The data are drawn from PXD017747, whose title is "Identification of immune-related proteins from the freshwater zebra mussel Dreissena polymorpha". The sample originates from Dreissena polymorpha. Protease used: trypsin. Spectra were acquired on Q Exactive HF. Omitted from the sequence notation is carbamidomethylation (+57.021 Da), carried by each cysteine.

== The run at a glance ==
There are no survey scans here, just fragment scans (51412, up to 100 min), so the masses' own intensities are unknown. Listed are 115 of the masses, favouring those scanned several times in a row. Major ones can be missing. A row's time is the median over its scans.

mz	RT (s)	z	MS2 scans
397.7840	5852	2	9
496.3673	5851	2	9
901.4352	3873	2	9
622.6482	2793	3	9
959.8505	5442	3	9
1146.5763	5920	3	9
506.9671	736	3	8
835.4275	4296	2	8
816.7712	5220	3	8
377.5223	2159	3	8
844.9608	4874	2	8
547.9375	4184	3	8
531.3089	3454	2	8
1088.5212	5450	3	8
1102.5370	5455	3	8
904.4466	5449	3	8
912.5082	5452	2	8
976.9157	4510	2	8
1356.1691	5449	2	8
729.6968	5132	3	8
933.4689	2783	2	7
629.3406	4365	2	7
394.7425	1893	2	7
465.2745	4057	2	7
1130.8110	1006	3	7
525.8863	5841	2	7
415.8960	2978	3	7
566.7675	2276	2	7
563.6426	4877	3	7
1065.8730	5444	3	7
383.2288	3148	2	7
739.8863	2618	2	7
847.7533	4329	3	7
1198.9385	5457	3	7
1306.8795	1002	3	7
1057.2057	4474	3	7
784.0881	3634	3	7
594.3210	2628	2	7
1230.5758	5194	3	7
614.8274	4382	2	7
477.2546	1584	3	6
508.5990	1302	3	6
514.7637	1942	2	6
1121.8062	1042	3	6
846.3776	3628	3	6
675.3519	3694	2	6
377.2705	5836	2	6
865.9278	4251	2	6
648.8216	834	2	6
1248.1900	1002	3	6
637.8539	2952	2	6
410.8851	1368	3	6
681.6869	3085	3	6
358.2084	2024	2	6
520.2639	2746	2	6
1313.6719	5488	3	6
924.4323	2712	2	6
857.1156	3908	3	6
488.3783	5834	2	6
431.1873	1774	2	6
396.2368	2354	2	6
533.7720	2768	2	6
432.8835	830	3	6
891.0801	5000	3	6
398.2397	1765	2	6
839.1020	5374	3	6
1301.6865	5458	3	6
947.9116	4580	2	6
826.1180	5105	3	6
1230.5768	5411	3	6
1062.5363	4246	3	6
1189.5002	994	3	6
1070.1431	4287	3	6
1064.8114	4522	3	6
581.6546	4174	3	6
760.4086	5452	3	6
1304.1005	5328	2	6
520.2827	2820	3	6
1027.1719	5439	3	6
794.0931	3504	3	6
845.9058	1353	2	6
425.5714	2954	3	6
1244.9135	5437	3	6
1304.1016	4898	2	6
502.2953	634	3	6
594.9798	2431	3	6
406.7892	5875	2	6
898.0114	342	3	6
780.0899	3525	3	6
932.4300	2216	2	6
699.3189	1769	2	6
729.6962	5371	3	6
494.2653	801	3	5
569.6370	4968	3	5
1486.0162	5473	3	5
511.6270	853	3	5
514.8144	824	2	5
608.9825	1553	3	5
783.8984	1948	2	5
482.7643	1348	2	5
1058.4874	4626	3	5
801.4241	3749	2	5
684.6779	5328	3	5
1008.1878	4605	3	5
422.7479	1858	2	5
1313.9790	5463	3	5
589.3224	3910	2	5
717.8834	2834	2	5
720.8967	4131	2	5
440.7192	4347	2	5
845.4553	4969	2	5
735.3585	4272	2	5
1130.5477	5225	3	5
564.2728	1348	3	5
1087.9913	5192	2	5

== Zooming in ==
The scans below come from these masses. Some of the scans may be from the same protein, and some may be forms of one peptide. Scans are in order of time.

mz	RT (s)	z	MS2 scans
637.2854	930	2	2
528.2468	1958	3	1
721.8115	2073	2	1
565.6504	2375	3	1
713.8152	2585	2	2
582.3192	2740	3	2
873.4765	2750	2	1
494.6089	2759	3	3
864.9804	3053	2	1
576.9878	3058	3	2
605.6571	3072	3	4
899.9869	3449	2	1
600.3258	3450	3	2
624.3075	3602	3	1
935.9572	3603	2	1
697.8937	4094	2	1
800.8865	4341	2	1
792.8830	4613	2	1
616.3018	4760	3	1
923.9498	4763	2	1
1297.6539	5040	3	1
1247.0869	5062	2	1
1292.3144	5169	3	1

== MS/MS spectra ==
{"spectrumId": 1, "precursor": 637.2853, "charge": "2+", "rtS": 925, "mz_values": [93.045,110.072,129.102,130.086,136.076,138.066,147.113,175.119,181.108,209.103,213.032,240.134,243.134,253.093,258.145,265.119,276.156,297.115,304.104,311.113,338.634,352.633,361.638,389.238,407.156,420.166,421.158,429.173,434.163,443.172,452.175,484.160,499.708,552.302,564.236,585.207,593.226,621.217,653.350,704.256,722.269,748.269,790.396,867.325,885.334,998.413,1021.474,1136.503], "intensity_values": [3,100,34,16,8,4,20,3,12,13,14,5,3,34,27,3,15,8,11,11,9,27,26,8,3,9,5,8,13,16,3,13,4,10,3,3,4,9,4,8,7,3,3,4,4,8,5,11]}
Assigned peaks:
y1 +K 147.113
y2 +E 276.156
y3 +L 389.238
y4 +Y 552.302
y5 +T 653.350
y8 +CAH 1021.474
y9 +D 1136.503
b2 +HD 253.093
b4 +CA 484.160
b5 +H 621.217
b5^2+ 311.113
b6 +T 722.269
b6^2+ 361.638
b7 +Y 885.334
b7^2+ 443.172
b8 +L 998.413
b8^2+ 499.708
b9^2+ +E 564.236
y1-18 129.102
y1-17 130.086
y2-18 258.145
b6-18 704.256
b6-18^2+ 352.633
b7-18 867.325
b7-18^2+ 434.163
a5 593.226
internal-AH-28 181.108
internal-AH 209.103
internal-LE 243.134
internal-TY 265.119
immonium H 110.072
immonium Y 136.076
Best candidate: HDCAHTYLEK - 99%
Source protein: Ras GTPase-activating-like protein IQGAP1 (DPMN_106592, A0A9D4K591)

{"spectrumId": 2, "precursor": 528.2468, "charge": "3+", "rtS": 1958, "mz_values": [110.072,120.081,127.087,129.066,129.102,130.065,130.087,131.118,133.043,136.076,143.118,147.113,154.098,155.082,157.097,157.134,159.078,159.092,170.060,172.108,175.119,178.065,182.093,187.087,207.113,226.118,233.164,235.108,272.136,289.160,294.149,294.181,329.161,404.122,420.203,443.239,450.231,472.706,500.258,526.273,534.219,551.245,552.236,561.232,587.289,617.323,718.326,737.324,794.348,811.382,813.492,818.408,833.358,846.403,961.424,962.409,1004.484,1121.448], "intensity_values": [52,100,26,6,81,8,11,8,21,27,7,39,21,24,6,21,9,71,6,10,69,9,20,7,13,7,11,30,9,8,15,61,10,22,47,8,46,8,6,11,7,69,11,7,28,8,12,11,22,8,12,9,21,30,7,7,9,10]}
Assigned peaks:
y1 +R 175.119
y2 +N 289.160
y3 +M 420.203
y4 +M 551.245
y5 +W 737.324
y6 +G 794.348
b4 443.239
b9 846.403
y2-17 272.136
y4-17 534.219
b5-18 526.273
a9 818.408
immonium W 159.092
Best candidate: RQTGTTGSGWMMNR - 99%
Source protein: Ras GTPase-activating-like protein IQGAP1 (DPMN_106592, A0A9D4K591)

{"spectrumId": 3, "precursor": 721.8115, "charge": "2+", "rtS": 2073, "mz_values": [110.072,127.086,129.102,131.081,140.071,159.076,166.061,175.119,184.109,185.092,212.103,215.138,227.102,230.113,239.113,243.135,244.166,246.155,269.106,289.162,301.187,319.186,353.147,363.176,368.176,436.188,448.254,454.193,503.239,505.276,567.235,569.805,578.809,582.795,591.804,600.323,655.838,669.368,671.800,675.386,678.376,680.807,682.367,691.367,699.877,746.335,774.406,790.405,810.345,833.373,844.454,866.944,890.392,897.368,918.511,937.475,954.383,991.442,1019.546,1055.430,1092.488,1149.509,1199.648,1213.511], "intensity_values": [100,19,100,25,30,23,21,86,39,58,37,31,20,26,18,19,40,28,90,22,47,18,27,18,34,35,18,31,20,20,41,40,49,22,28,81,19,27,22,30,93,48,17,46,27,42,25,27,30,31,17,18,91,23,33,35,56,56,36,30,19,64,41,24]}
Assigned peaks:
y1 +R 175.119
y2 +N 289.162
y4 +MM[Oxidation] 567.235
y6 +GW 810.345
y7 +S 897.368
y8 +G 954.383
y9 +T 1055.430
y11 +GT 1213.511
b2 +QT 230.113
y4-64 503.239
y7-64 833.373
y8-64 890.392
y9-64 991.442
y10-64 1092.488
y11-64 1149.509
b2-18 212.103
Best candidate: QTGTTGSGWMM[Oxidation]NR - 75%; alternatively QTGTTGSGWM[Oxidation]MNR - 25%
The doubt is over which residue is modified.
Source protein: Ras GTPase-activating-like protein IQGAP1 (DPMN_106592, A0A9D4K591)

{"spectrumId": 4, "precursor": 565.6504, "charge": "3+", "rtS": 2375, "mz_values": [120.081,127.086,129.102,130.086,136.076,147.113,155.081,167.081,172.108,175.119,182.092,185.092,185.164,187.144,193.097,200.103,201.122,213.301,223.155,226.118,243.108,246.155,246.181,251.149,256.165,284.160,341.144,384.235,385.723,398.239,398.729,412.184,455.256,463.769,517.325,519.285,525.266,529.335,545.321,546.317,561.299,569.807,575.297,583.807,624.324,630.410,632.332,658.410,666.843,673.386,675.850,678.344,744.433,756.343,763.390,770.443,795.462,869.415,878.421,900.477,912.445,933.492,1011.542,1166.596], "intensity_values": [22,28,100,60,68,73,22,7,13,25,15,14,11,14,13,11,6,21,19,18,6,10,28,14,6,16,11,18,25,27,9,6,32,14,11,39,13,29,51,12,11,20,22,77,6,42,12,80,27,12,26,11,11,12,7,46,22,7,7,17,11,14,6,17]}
Assigned peaks:
y1 +K 147.113
y2 +V 246.181
y5 +PSV 529.335
y8 +NQE 900.477
b5 545.321
b7 +LH 795.462
b7^2+ 398.239
b8^2+ +N 455.256
b9^2+ +Q 519.285
b10 +E 1166.596
b10^2+ 583.807
b11^2+ +P 632.332
b12^2+ +S 675.850
y1-18 129.102
y1-17 130.086
y5-18^2+ 256.165
b10-17^2+ 575.297
b12-18^2+ 666.843
a5 517.325
internal-PS-18 167.081
internal-PS 185.092
internal-LH-28 223.155
internal-NQ 243.108
internal-LH 251.149
internal-PSV 284.160
immonium F 120.081
Best candidate: GRLAFLHNQEPSVVK - 99%
Source protein: Ras GTPase-activating-like protein IQGAP1 (DPMN_106592, A0A9D4K591)

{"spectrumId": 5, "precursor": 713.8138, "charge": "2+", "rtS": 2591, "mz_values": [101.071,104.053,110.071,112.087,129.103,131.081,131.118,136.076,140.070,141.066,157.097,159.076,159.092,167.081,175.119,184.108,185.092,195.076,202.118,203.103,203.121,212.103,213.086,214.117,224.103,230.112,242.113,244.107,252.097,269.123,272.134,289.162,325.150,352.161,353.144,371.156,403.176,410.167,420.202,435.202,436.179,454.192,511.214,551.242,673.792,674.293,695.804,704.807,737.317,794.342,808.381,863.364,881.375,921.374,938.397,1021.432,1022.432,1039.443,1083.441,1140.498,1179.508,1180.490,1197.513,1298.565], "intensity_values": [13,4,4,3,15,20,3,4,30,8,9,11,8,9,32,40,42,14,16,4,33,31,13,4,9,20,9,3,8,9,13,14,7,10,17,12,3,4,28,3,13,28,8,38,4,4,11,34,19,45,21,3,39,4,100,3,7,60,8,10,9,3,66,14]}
Compared with scan 2, this peptide measures about 156.11 Da lighter. The peaks in common include that scan's y1, y2, y3, y4, y5 and y6.
Assigned peaks:
y1 +R 175.119
y2 +N 289.162
y3 +M 420.202
y4 +M 551.242
y5 +W 737.317
y6 +G 794.342
y7 +S 881.375
y8 +G 938.397
y9 +T 1039.443
y10 +T 1140.498
y11 +G 1197.513
y12 +T 1298.565
b2 +QT 230.112
y2-17 272.134
y3-17 403.176
y7-18 863.364
y8-17 921.374
y9-18 1021.432
y11-18 1179.508
y11-17 1180.490
b2-18 212.103
b2-17 213.086
b3-18 269.123
b4-17 371.156
a1 101.071
a2 202.118
precursor-18^2+ 704.807
internal-TG-28 131.081
internal-TG-18 141.066
internal-TG 159.076
internal-TT-18 185.092
internal-TT 203.103
internal-GW 244.107
immonium M 104.053
immonium R-17 112.087
immonium W 159.092
Best candidate: QTGTTGSGWMMNR - 99%
Source protein: Ras GTPase-activating-like protein IQGAP1 (DPMN_106592, A0A9D4K591)

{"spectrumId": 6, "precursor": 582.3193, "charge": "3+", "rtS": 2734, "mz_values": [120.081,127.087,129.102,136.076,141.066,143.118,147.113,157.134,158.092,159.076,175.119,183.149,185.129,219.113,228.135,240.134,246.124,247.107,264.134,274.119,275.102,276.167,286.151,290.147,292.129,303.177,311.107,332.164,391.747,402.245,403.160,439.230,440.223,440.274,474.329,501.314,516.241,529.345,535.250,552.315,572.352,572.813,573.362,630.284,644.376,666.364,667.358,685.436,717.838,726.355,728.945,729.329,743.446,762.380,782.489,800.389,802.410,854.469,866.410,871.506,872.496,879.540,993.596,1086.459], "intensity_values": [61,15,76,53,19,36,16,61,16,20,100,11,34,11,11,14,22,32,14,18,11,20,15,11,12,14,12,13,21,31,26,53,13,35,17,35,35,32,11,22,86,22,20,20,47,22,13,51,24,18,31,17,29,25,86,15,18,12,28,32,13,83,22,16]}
Assigned peaks:
y1 +R 175.119
y2 +Q 303.177
y3 +V 402.245
y4 +V 501.314
y5 +A 572.352
y6 +L 685.436
y7 +P 782.489
y7^2+ 391.747
y8 +P 879.540
y8^2+ 440.274
b2 +AL 185.129
b3 +M[Oxidation] 332.164
b7 866.410
y1-17 158.092
y2-17 286.151
b7-64 802.410
a2 157.134
internal-VQ 228.135
internal-M[Oxidation]Y 311.107
internal-YEKN 535.250
immonium Y 136.076
Best candidate: ALM[Oxidation]YEKNPPLAVVQR - 99%
Source protein: Ras GTPase-activating-like protein IQGAP1 (DPMN_106592, A0A9D4K591)

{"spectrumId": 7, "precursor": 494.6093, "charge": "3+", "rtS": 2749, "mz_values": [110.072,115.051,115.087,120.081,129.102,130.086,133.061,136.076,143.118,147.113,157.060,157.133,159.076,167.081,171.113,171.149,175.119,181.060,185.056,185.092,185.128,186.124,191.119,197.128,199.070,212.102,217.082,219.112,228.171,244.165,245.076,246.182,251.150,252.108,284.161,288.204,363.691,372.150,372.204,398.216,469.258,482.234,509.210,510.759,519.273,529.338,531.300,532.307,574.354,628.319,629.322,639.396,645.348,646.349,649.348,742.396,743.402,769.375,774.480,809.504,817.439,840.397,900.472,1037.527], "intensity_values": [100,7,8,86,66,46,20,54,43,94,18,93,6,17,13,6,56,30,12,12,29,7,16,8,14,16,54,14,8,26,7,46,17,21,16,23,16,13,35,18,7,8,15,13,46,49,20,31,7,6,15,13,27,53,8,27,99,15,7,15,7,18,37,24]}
Relative to scan 4, the neutral mass is about 213.12 Da lighter. Shared peaks include scan 4's y1, y2, y5 and y8.
Assigned peaks:
y1 +K 147.113
y2 +V 246.182
y5 +PSV 529.338
y8 +NQE 900.472
y9 +H 1037.527
y9^2+ 519.273
y11^2+ +FL 649.348
b2 +LA 185.128
y1-18 129.102
y1-17 130.086
y2-18 228.171
y9-17^2+ 510.759
a2 157.133
internal-PSV 284.161
internal-NQE 372.150
internal-FLH 398.216
internal-AFLH 469.258
internal-HNQE 509.210
immonium H 110.072
immonium F 120.081
Best candidate: LAFLHNQEPSVVK - 99%
Source protein: Ras GTPase-activating-like protein IQGAP1 (DPMN_106592, A0A9D4K591)

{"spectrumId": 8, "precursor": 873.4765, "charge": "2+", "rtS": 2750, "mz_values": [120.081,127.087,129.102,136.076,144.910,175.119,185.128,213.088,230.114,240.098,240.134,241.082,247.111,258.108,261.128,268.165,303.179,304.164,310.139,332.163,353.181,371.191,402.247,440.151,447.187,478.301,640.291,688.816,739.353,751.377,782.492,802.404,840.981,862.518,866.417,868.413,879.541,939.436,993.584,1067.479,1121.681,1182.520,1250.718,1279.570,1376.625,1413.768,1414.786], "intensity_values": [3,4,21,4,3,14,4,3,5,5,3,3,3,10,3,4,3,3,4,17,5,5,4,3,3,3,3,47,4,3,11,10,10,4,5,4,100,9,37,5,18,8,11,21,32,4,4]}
Assigned peaks:
y1 +R 175.119
y2 +Q 303.179
y3 +V 402.247
y7 782.492
y8 +P 879.541
y9 +N 993.584
y10 +K 1121.681
y11 +E 1250.718
y12 +Y 1413.768
b2 +AL 185.128
b3 +M[Oxidation] 332.163
b7 866.417
y8-17 862.518
b3-64 268.165
b7-64 802.404
a3 304.164
precursor-64^2+ 840.981
internal-LM[Oxidation] 261.128
internal-M[Oxidation]YE 440.151
internal-PPLAV 478.301
immonium Y 136.076
Best candidate: ALM[Oxidation]YEKNPPLAVVQR at M+1 - 99%
Source protein: Ras GTPase-activating-like protein IQGAP1 (DPMN_106592, A0A9D4K591)

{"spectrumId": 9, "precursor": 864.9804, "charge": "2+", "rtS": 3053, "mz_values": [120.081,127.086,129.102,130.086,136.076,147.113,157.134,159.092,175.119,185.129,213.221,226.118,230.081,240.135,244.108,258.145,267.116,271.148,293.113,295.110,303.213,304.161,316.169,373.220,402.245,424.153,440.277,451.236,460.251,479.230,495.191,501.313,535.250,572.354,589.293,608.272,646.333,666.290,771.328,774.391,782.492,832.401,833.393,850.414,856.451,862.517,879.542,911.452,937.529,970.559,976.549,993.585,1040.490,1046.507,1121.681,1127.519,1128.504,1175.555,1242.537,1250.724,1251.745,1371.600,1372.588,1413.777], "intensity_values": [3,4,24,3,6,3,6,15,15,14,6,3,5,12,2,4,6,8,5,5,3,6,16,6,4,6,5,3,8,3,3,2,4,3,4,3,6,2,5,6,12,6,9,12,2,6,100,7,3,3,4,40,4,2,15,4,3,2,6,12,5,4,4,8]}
Compared with scan 6, this peptide measures about 15.99 Da lighter. The peaks in common include scan 6's b2, y1, y3, y4, y5, y7, y8 and y8^2+. Moved by the same mass: that scan's b3 to 316.169, b7 to 850.414.
Assigned peaks:
y1 +R 175.119
y3 +VQ 402.245
y4 +V 501.313
y5 +A 572.354
y7 +PL 782.492
y8 +P 879.542
y8^2+ 440.277
y9 +N 993.585
y10 +K 1121.681
y11 +E 1250.724
y12 +Y 1413.777
b2 +AL 185.129
b3 +M 316.169
b4 +Y 479.230
b5 +E 608.272
b7 +KN 850.414
y8-17 862.517
y9-17 976.549
b7-18 832.401
b7-17 833.393
a2 157.134
a4 451.236
internal-EK-18 240.135
internal-EK 258.145
internal-MY-28 267.116
internal-YE 293.113
internal-MY 295.110
internal-MYE 424.153
internal-YEKN 535.250
immonium Y 136.076
Best candidate: ALMYEKNPPLAVVQR - 99%
Source protein: Ras GTPase-activating-like protein IQGAP1 (DPMN_106592, A0A9D4K591)

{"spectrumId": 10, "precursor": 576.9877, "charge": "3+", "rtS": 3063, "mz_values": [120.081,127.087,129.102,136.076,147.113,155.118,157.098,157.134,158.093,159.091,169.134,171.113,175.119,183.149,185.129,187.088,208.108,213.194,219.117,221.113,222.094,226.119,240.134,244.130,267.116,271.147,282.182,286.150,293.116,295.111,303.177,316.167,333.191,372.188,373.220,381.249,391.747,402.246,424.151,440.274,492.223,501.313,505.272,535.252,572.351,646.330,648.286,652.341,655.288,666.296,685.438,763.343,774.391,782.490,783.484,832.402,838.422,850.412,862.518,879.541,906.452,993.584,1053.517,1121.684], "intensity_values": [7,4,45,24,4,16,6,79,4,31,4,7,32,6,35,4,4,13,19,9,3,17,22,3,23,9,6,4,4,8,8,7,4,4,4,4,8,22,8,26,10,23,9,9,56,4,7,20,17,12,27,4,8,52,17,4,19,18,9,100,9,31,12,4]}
Same neutral mass as scan 9, at another charge and at about the same time. Recurring here: that scan's y3, y4, y5, y7, y8, y8^2+, y9 and y10.
Assigned peaks:
y1 +R 175.119
y2 +Q 303.177
y3 +V 402.246
y4 +V 501.313
y5 +A 572.351
y6 +L 685.438
y7 +P 782.490
y7^2+ 391.747
y8 +P 879.541
y8^2+ 440.274
y9 +N 993.584
y10 +K 1121.684
b2 +AL 185.129
b3 +M 316.167
b7 850.412
y1-17 158.093
y2-17 286.150
y8-17 862.518
b7-18 832.402
a2 157.134
internal-AV 171.113
internal-MY-28 267.116
internal-PLA 282.182
internal-MY 295.111
internal-EKN 372.188
internal-PLAV 381.249
internal-MYE 424.151
internal-YEKN 535.252
immonium Y 136.076
Best candidate: ALMYEKNPPLAVVQR - 99%
Source protein: Ras GTPase-activating-like protein IQGAP1 (DPMN_106592, A0A9D4K591)

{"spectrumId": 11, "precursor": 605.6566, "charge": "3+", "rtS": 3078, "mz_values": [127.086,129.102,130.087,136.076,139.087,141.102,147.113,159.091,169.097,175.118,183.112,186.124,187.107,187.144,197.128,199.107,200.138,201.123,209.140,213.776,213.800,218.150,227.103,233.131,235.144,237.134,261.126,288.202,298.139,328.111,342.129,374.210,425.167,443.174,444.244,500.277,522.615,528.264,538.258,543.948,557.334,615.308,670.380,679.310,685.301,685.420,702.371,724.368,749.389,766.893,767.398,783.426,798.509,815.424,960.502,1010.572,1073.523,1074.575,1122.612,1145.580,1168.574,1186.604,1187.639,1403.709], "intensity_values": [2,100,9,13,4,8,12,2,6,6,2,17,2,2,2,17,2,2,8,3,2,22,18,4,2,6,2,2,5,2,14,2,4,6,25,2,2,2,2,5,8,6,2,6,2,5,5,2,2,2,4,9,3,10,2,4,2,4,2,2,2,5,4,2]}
Assigned peaks:
y1 +K 147.113
y2 +A 218.150
y4 +PE 444.244
y5 +L 557.334
y6 +K 685.420
y7 +L 798.509
y9 +EM[Oxidation] 1074.575
y12^2+ +DTL 702.371
y13^2+ +E 766.893
y14^2+ +P 815.424
y14^3+ 543.948
b2 +GK 186.124
y1-18 129.102
y1-17 130.087
y2-18 200.138
y2-17 201.123
y12-64^2+ 670.380
y14-64^2+ 783.426
b2-17 169.097
internal-PEA 298.139
internal-PED 342.129
internal-PEDT 443.174
internal-PEDTLE 685.301
Best candidate: GKPEDTLEM[Oxidation]LKLPEAK - 99%
Source protein: Ras GTPase-activating-like protein IQGAP1 (DPMN_106592, A0A9D4K591)

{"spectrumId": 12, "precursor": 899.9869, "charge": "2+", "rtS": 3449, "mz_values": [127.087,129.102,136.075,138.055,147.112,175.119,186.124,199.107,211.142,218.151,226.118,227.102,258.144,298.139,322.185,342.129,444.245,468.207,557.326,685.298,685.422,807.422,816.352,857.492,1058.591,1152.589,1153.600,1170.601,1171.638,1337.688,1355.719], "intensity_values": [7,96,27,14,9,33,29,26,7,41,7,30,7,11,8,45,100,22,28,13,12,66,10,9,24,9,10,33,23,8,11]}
Compared with scan 11, the neutral mass is about 15.99 Da lighter. Recurring here: scan 11's b2, y1, y2, y4, y5 and y6. Moved by the same mass, divided by the ion's charge: that scan's y9 to 1058.591, y14^2+ to 807.422.
Assigned peaks:
y1 +K 147.112
y2 +A 218.151
y4 +PE 444.245
y5 +L 557.326
y6 +K 685.422
y9 +EML 1058.591
y14^2+ 807.422
b2 +GK 186.124
b12 1355.719
y1-18 129.102
internal-PE-28 199.107
internal-LP 211.142
internal-PE 227.102
internal-PEA 298.139
internal-PED 342.129
internal-PEDTLE 685.298
Best candidate: GKPEDTLEMLKLPEAK - 90%
Source protein: Ras GTPase-activating-like protein IQGAP1 (DPMN_106592, A0A9D4K591)

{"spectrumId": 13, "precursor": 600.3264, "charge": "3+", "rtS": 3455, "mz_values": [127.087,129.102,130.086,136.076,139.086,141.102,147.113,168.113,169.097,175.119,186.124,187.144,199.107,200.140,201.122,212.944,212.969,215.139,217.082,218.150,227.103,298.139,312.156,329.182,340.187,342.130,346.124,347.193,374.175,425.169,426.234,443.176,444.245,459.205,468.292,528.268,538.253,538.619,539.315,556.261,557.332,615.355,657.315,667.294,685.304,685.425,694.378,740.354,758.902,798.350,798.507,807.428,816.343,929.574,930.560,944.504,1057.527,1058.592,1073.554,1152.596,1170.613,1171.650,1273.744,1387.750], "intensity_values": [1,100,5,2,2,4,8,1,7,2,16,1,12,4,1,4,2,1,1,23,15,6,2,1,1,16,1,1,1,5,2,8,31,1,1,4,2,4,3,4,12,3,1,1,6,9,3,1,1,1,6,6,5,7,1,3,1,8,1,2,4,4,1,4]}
Same neutral mass as scan 12, at another charge and at about the same time. Recurring here: scan 12's b2, y1, y2, y4, y5, y6, y9 and y14^2+.
Assigned peaks:
y1 +K 147.113
y2 +A 218.150
y3 +E 347.193
y4 +P 444.245
y5 +L 557.332
y6 +K 685.425
y7 +L 798.507
y9 +EM 1058.592
y12 +DTL 1387.750
y12^2+ 694.378
y13^2+ +E 758.902
y14^2+ +P 807.428
y14^3+ 538.619
b2 +GK 186.124
y1-18 129.102
y1-17 130.086
y2-18 200.140
y2-17 201.122
y3-18 329.182
y4-18 426.234
y5-18 539.315
b2-18 168.113
b2-17 169.097
internal-PEA 298.139
internal-LPE 340.187
internal-PED 342.130
internal-EDT 346.124
internal-LEM 374.175
internal-PEDT 443.176
internal-EDTL 459.205
internal-PEDTL 556.261
internal-PEDTLE 685.304
Best candidate: GKPEDTLEMLKLPEAK - 99%
Source protein: Ras GTPase-activating-like protein IQGAP1 (DPMN_106592, A0A9D4K591)

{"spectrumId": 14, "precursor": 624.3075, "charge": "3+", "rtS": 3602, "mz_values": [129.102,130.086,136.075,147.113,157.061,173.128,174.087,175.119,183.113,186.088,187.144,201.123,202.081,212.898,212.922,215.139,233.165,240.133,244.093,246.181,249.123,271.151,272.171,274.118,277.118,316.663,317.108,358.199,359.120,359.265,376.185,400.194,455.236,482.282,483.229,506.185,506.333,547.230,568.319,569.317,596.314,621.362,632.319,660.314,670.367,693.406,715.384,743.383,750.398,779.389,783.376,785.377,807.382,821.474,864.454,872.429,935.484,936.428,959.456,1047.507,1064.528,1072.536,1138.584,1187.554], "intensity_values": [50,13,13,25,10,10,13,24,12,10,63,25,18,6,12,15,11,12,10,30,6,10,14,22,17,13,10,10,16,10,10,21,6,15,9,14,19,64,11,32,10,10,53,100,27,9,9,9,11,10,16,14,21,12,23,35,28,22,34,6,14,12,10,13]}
Assigned peaks:
y1 +K 147.113
y2 +V 246.181
y3 +I 359.265
y4 +F 506.333
y5 +D 621.362
y6 +E 750.398
y7 +N 864.454
y8 +A 935.484
y9 +E 1064.528
b2 +NR 271.151
b3 +E 400.194
b4 +M[Oxidation] 547.230
b4^2+ 274.118
b5 +L 660.314
b6 +F 807.382
b7 +E 936.428
y1-18 129.102
y1-17 130.086
y9-17 1047.507
b4-64 483.229
b5-64 596.314
b6-64 743.383
b7-64 872.429
a5 632.319
a6 779.389
internal-NED 359.120
internal-DFI 376.185
internal-NEDF 506.185
Best candidate: NREM[Oxidation]LFEANEDFIVK - 99%
Source protein: Ras GTPase-activating-like protein IQGAP1 (DPMN_106592, A0A9D4K591)

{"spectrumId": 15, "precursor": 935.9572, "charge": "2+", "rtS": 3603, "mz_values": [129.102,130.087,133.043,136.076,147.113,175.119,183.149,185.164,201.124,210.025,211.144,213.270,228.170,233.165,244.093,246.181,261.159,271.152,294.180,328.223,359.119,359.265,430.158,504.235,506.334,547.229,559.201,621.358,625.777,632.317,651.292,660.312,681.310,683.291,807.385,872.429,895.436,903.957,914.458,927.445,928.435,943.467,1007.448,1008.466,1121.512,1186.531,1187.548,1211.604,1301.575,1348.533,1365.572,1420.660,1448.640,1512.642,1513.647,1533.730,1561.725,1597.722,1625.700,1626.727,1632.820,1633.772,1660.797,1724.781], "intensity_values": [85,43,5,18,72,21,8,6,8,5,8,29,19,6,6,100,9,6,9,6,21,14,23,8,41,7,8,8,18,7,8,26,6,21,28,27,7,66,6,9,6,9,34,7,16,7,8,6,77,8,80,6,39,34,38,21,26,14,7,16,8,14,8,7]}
Same neutral mass as scan 14, at another charge and at about the same time. Recurring here: scan 14's b4, b5, b6, y1, y2, y3, y4 and y5.
Assigned peaks:
y1 +K 147.113
y2 +V 246.181
y3 +I 359.265
y4 +F 506.334
y5 +D 621.358
y10 1211.604
b2 +NR 271.152
b4 +EM[Oxidation] 547.229
b5 +L 660.312
b6 +F 807.385
b8^2+ +EA 504.235
b9 +N 1121.512
b10^2+ +E 625.777
b11 +D 1365.572
b11^2+ 683.291
b12 +F 1512.642
b14 +IV 1724.781
y1-18 129.102
y1-17 130.087
y2-18 228.170
b7-64 872.429
b8-64 943.467
b11-64 1301.575
b11-17 1348.533
b12-64 1448.640
b13-64 1561.725
b14-64 1660.797
a5 632.317
precursor-64^2+ 903.957
precursor-17^2+ 927.445
internal-LF-28 233.165
internal-NE 244.093
internal-LF 261.159
internal-NED 359.119
internal-ANED 430.158
b12 13C 1513.647
Best candidate: NREM[Oxidation]LFEANEDFIVK - 99%
Source protein: Ras GTPase-activating-like protein IQGAP1 (DPMN_106592, A0A9D4K591)

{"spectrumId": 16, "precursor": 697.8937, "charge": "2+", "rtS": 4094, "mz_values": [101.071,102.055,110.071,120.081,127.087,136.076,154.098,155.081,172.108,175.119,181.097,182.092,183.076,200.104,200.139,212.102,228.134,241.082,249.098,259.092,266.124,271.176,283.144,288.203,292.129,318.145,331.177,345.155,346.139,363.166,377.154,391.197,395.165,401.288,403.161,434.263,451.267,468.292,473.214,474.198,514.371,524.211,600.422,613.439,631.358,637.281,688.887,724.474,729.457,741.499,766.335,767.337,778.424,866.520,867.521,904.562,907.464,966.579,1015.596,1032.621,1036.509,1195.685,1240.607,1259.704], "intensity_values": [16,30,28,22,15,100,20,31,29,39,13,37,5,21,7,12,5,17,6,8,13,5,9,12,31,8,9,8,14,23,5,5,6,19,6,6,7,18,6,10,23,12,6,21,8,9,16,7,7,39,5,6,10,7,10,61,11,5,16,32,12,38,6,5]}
Assigned peaks:
y1 +R 175.119
y2 +I 288.203
y3 +L 401.288
y4 +L 514.371
y5 +V 613.439
y6 +Q 741.499
y7 +Y 904.562
y8 +Q 1032.621
y9 +Y 1195.685
b2 +QA 200.104
b3 +Y 363.166
y2-17 271.176
y6-17 724.474
y8-17 1015.596
b2-18 182.092
b2-17 183.076
b3-18 345.155
b3-17 346.139
b4-18 473.214
b4-17 474.198
a1 101.071
a2 172.108
precursor-18^2+ 688.887
internal-QV-28 200.139
internal-QV 228.134
internal-YQ 292.129
internal-YQV 391.197
immonium Y 136.076
Best candidate: QAYQYQVLLIR - 99%
Source protein: Ras GTPase-activating-like protein IQGAP1 (DPMN_106592, A0A9D4K591)

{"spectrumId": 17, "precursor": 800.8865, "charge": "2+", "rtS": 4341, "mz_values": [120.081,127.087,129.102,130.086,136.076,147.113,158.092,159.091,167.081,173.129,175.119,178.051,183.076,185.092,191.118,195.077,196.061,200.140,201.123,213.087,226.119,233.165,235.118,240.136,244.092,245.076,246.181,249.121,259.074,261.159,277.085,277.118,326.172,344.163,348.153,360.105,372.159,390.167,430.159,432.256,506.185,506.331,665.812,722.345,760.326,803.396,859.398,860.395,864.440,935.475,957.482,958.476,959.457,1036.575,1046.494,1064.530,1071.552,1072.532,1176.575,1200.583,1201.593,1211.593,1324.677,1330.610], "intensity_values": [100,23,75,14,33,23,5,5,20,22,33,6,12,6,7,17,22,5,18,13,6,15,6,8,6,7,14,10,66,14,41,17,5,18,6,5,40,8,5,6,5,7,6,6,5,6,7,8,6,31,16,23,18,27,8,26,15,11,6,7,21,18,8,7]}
Compared with scan 15, the neutral mass is about 270.14 Da lighter. Recurring here: that scan's y1, y2, y4 and y10. Moved by the same mass: scan 15's b4 to 277.085 (b2 here), b5 to 390.167 (b3 here).
Assigned peaks:
y1 +K 147.113
y2 +V 246.181
y4 +FI 506.331
y7 +NED 864.440
y8 +A 935.475
y9 +E 1064.530
y10 +F 1211.593
y11 +L 1324.677
b2 +EM[Oxidation] 277.085
b3 +L 390.167
y1-18 129.102
y1-17 130.086
b2-64 213.087
b2-18 259.074
b3-64 326.172
b3-18 372.159
internal-FEA 348.153
internal-ANED 430.159
internal-NEDF 506.185
immonium F 120.081
Best candidate: EM[Oxidation]LFEANEDFIVK - 90%
Source protein: Ras GTPase-activating-like protein IQGAP1 (DPMN_106592, A0A9D4K591)

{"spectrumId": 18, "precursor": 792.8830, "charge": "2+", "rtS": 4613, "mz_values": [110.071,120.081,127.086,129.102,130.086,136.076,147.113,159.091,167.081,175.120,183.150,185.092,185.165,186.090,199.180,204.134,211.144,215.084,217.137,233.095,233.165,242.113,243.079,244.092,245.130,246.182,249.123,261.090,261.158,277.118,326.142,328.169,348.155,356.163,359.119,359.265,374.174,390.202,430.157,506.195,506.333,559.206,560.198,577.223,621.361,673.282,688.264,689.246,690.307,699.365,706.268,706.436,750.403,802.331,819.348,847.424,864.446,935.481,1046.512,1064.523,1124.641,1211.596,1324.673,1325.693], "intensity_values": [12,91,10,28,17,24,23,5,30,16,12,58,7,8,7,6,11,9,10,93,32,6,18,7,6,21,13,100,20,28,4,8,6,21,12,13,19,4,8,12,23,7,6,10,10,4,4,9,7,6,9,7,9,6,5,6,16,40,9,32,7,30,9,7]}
Compared with scan 17, the neutral mass is about 16.01 Da lighter. Shared peaks include scan 17's y1, y2, y4, y7, y8, y9, y10 and y11.
Assigned peaks:
y1 +K 147.113
y2 +V 246.182
y3 +I 359.265
y4 +F 506.333
y5 +D 621.361
y6 +E 750.403
y7 +N 864.446
y8 +A 935.481
y9 +E 1064.523
y10 +F 1211.596
y11 +L 1324.673
b2 +EM 261.090
b3 +L 374.174
y1-18 129.102
y1-17 130.086
y7-17 847.424
y9-18 1046.512
b2-18 243.079
b3-18 356.163
a2 233.095
internal-ML-28 217.137
internal-LF-28 233.165
internal-NE 244.092
internal-ML 245.130
internal-FE-28 249.123
internal-LF 261.158
internal-FE 277.118
internal-FEA 348.155
internal-NED 359.119
internal-LFE 390.202
internal-ANED 430.157
immonium F 120.081
Best candidate: EMLFEANEDFIVK - 99%
Source protein: Ras GTPase-activating-like protein IQGAP1 (DPMN_106592, A0A9D4K591)

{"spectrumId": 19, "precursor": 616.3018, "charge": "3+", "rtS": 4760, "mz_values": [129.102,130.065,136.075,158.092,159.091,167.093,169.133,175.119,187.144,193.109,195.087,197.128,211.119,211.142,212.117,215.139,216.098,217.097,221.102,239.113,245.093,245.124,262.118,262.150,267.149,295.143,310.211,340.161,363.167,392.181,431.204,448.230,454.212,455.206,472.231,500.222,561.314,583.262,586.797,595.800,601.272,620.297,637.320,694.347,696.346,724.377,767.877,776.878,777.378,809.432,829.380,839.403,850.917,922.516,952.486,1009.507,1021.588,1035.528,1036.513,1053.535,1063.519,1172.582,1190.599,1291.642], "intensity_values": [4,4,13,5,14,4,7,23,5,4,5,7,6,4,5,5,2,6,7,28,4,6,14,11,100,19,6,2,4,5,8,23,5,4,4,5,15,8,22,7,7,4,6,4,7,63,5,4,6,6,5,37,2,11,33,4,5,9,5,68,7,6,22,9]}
Assigned peaks:
y1 +R 175.119
y2 +S 262.150
y3 +W 448.230
y4 +L 561.314
y5 +Y 724.377
y6 +D 839.403
y7 +I 952.486
y8 +T 1053.535
y9 +H 1190.599
y9^2+ 595.800
y10 +T 1291.642
y12^2+ +FN 776.878
b2 +FF 295.143
y1-17 158.092
y2-17 245.124
y3-17 431.204
y8-18 1035.528
y8-17 1036.513
y9-18 1172.582
y9-18^2+ 586.797
y10-18^2+ 637.320
y12-18^2+ 767.877
a2 267.149
internal-TI-28 187.144
internal-TI-18 197.128
internal-TH-28 211.119
internal-TI 215.139
internal-NT 216.098
internal-TH-18 221.102
internal-TH 239.113
internal-FN 262.118
internal-THT 340.161
internal-FNT 363.167
internal-IDY 392.181
internal-FNTH 500.222
immonium Y 136.075
immonium W 159.091
y12^2+ 13C 777.378
Best candidate: FFFNTHTIDYLWSR - 99%
Source protein: Ras GTPase-activating-like protein IQGAP1 (DPMN_106592, A0A9D4K591)

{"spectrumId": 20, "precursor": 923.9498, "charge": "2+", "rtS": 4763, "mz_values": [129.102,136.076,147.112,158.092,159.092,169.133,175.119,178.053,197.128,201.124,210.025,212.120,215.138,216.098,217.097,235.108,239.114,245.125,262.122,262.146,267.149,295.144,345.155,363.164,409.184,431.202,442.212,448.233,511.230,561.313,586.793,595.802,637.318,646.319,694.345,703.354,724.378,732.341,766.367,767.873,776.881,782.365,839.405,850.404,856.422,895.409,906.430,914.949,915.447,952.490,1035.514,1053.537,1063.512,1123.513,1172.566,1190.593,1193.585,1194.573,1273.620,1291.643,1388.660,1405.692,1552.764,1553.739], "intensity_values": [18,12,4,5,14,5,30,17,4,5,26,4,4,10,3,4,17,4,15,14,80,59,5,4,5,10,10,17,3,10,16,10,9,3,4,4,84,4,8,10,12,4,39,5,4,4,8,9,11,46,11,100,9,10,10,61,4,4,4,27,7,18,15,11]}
The same neutral mass as scan 19, in a different charge state and at about the same time. Recurring here: that scan's y5, y6, y7, y8, y9, y9^2+, y10 and y12^2+.
Assigned peaks:
y1 +R 175.119
y3 +WS 448.233
y4 +L 561.313
y5 +Y 724.378
y6 +D 839.405
y7 +I 952.490
y8 +T 1053.537
y9 +H 1190.593
y9^2+ 595.802
y10 +T 1291.643
y10^2+ 646.319
y11 +N 1405.692
y11^2+ 703.354
y12 +F 1552.764
y12^2+ 776.881
b2 +FF 295.144
b3 +F 442.212
b7 895.409
b9 +ID 1123.513
y1-17 158.092
y2-17 245.125
y3-17 431.202
y9-18^2+ 586.793
y10-18 1273.620
y10-18^2+ 637.318
y11-17 1388.660
y11-18^2+ 694.345
y12-18^2+ 767.873
a2 267.149
precursor-18^2+ 914.949
internal-TI-18 197.128
internal-TI 215.138
internal-NT 216.098
internal-TH 239.114
internal-FNT-18 345.155
internal-FNT 363.164
internal-FFN 409.184
immonium Y 136.076
immonium W 159.092
precursor-18^2+ 13C 915.447
Best candidate: FFFNTHTIDYLWSR - 99%
Source protein: Ras GTPase-activating-like protein IQGAP1 (DPMN_106592, A0A9D4K591)

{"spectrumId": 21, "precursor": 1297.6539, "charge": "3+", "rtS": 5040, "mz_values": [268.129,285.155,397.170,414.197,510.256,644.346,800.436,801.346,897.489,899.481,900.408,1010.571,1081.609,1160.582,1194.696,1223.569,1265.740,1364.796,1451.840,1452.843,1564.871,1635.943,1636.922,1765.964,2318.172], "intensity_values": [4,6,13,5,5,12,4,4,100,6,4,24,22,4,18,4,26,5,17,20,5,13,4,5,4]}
Assigned peaks:
y6 644.346
y8 +GV 800.436
y9 +P 897.489
y10 +L 1010.571
y11 +A 1081.609
y12 +L 1194.696
y13 +A 1265.740
y14 +V 1364.796
y15 +S 1451.840
y17 +AL 1635.943
y23 2318.172
b3 +QGV 285.155
b4 +E 414.197
b3-17 268.129
b4-17 397.170
b5-17 510.256
b8-17 801.346
b9-17 900.408
y15 13C 1452.843
Best candidate: QGVELSM[Oxidation]GVAAINDAVDADDHEALSVALALPGVGAQNVR at M+2 - 85%
Source protein: Ras GTPase-activating-like protein IQGAP1 (DPMN_106592, A0A9D4K591)

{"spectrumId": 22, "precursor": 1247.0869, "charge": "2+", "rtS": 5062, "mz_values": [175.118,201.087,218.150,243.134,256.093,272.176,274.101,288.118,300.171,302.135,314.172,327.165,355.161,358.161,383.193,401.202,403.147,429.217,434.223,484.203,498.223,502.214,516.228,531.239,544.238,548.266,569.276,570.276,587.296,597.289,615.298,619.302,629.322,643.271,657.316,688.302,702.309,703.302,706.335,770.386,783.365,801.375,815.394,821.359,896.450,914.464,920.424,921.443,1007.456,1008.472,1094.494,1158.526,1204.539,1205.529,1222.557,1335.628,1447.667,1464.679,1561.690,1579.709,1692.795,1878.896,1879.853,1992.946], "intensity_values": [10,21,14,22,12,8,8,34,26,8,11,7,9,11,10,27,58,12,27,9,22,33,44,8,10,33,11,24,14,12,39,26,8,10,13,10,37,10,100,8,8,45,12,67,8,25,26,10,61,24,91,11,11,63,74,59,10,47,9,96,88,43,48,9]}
Assigned peaks:
y2 +AK 218.150
y4 +SE 434.223
y5 +N 548.266
y6 +A 619.302
y7 +S 706.335
y8 +D 821.359
y9 +V 920.424
y10 +S 1007.456
y11 +S 1094.494
y12 +Q 1222.557
y13 +I 1335.628
y14 +E 1464.679
y15 +D 1579.709
y16 +L 1692.795
y17 +W 1878.896
b3 +VDS 302.135
b5 +AE 502.214
b6 +L 615.298
b7 +W 801.375
b8 +L 914.464
b10 +DE 1158.526
y5-17 531.239
y12-18 1204.539
y12-17 1205.529
y14-17 1447.667
y15-18 1561.690
b4-18 355.161
b5-18 484.203
b6-18 597.289
b7-18 783.365
b8-18 896.450
internal-AE 201.087
internal-EL 243.134
internal-DSA-18 256.093
internal-LW-28 272.176
internal-DSA 274.101
internal-SAE 288.118
internal-LW 300.171
internal-AEL 314.172
internal-LDE 358.161
internal-SAEL 401.202
internal-DSAE 403.147
internal-WLDE 544.238
Best candidate: VDSAELWLDEIQSSVDSANSEAK - 99%
Source protein: Ras GTPase-activating-like protein IQGAP1 (DPMN_106592, A0A9D4K591)

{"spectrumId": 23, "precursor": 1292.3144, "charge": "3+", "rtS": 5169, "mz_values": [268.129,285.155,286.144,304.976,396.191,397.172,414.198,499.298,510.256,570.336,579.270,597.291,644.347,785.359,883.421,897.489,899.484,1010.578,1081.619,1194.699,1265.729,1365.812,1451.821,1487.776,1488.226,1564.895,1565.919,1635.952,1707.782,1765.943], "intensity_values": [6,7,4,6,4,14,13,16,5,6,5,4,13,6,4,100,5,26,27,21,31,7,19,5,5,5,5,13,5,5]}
Assigned peaks:
y6 644.347
y9 +PGV 897.489
y10 +L 1010.578
y11 +A 1081.619
y12 +L 1194.699
y13 +A 1265.729
y15 +SV 1451.821
y17 +AL 1635.952
b3 +QGV 285.155
b4 +E 414.198
b3-17 268.129
b4-18 396.191
b4-17 397.172
b5-17 510.256
b6-17 597.291
Best candidate: QGVELSMGVAAIN[Deamidated]DAVDADDHEALSVALALPGVGAQNVR at M+1 - 75%; alternatively QGVELSMGVAAINDAVDADDHEALSVALALPGVGAQNVR at M+2 - 15%
Deamidation and a 13C precursor both add about 1 Da.
Source protein: Ras GTPase-activating-like protein IQGAP1 (DPMN_106592, A0A9D4K591)

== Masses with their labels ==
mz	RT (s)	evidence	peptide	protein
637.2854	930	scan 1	HDCAHTYLEK	Ras GTPase-activating-like protein IQGAP1 (A0A9D4K591)
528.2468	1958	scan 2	RQTGTTGSGWMMNR	Ras GTPase-activating-like protein IQGAP1 (A0A9D4K591)
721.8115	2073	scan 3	QTGTTGSGWMM[Oxidation]NR (site uncertain)	Ras GTPase-activating-like protein IQGAP1 (A0A9D4K591)
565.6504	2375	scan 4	GRLAFLHNQEPSVVK	Ras GTPase-activating-like protein IQGAP1 (A0A9D4K591)
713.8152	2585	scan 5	QTGTTGSGWMMNR	Ras GTPase-activating-like protein IQGAP1 (A0A9D4K591)
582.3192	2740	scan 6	ALM[Oxidation]YEKNPPLAVVQR	Ras GTPase-activating-like protein IQGAP1 (A0A9D4K591)
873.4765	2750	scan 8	ALM[Oxidation]YEKNPPLAVVQR at M+1	Ras GTPase-activating-like protein IQGAP1 (A0A9D4K591)
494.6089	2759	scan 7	LAFLHNQEPSVVK	Ras GTPase-activating-like protein IQGAP1 (A0A9D4K591)
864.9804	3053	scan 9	ALMYEKNPPLAVVQR	Ras GTPase-activating-like protein IQGAP1 (A0A9D4K591)
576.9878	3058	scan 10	ALMYEKNPPLAVVQR	Ras GTPase-activating-like protein IQGAP1 (A0A9D4K591)
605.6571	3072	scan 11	GKPEDTLEM[Oxidation]LKLPEAK	Ras GTPase-activating-like protein IQGAP1 (A0A9D4K591)
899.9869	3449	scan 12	GKPEDTLEMLKLPEAK	Ras GTPase-activating-like protein IQGAP1 (A0A9D4K591)
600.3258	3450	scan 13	GKPEDTLEMLKLPEAK	Ras GTPase-activating-like protein IQGAP1 (A0A9D4K591)
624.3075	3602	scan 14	NREM[Oxidation]LFEANEDFIVK	Ras GTPase-activating-like protein IQGAP1 (A0A9D4K591)
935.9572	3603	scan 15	NREM[Oxidation]LFEANEDFIVK	Ras GTPase-activating-like protein IQGAP1 (A0A9D4K591)
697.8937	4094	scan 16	QAYQYQVLLIR	Ras GTPase-activating-like protein IQGAP1 (A0A9D4K591)
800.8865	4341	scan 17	EM[Oxidation]LFEANEDFIVK	Ras GTPase-activating-like protein IQGAP1 (A0A9D4K591)
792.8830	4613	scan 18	EMLFEANEDFIVK	Ras GTPase-activating-like protein IQGAP1 (A0A9D4K591)
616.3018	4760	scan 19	FFFNTHTIDYLWSR	Ras GTPase-activating-like protein IQGAP1 (A0A9D4K591)
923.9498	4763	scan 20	FFFNTHTIDYLWSR	Ras GTPase-activating-like protein IQGAP1 (A0A9D4K591)
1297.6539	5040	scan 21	QGVELSM[Oxidation]GVAAINDAVDADDHEALSVALALPGVGAQNVR at M+2	Ras GTPase-activating-like protein IQGAP1 (A0A9D4K591)
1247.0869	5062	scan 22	VDSAELWLDEIQSSVDSANSEAK	Ras GTPase-activating-like protein IQGAP1 (A0A9D4K591)
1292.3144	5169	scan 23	QGVELSMGVAAIN[Deamidated]DAVDADDHEALSVALALPGVGAQNVR at M+1 (uncertain)	Ras GTPase-activating-like protein IQGAP1 (A0A9D4K591)

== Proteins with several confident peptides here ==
- Scans 1, 2, 3, 4, 5, 6, 7, 8, 9, 10, 11, 12, 13, 14, 15, 16, 17, 18, 19, 20, 21, 22 and 23: 13 peptides of Ras GTPase-activating-like protein IQGAP1 (DPMN_106592, A0A9D4K591). These scans cover residues 674-689, 697-707, 718-789, 798-811, 818-831, 859-873, 889-903 and 979-993 of its 1609 residues.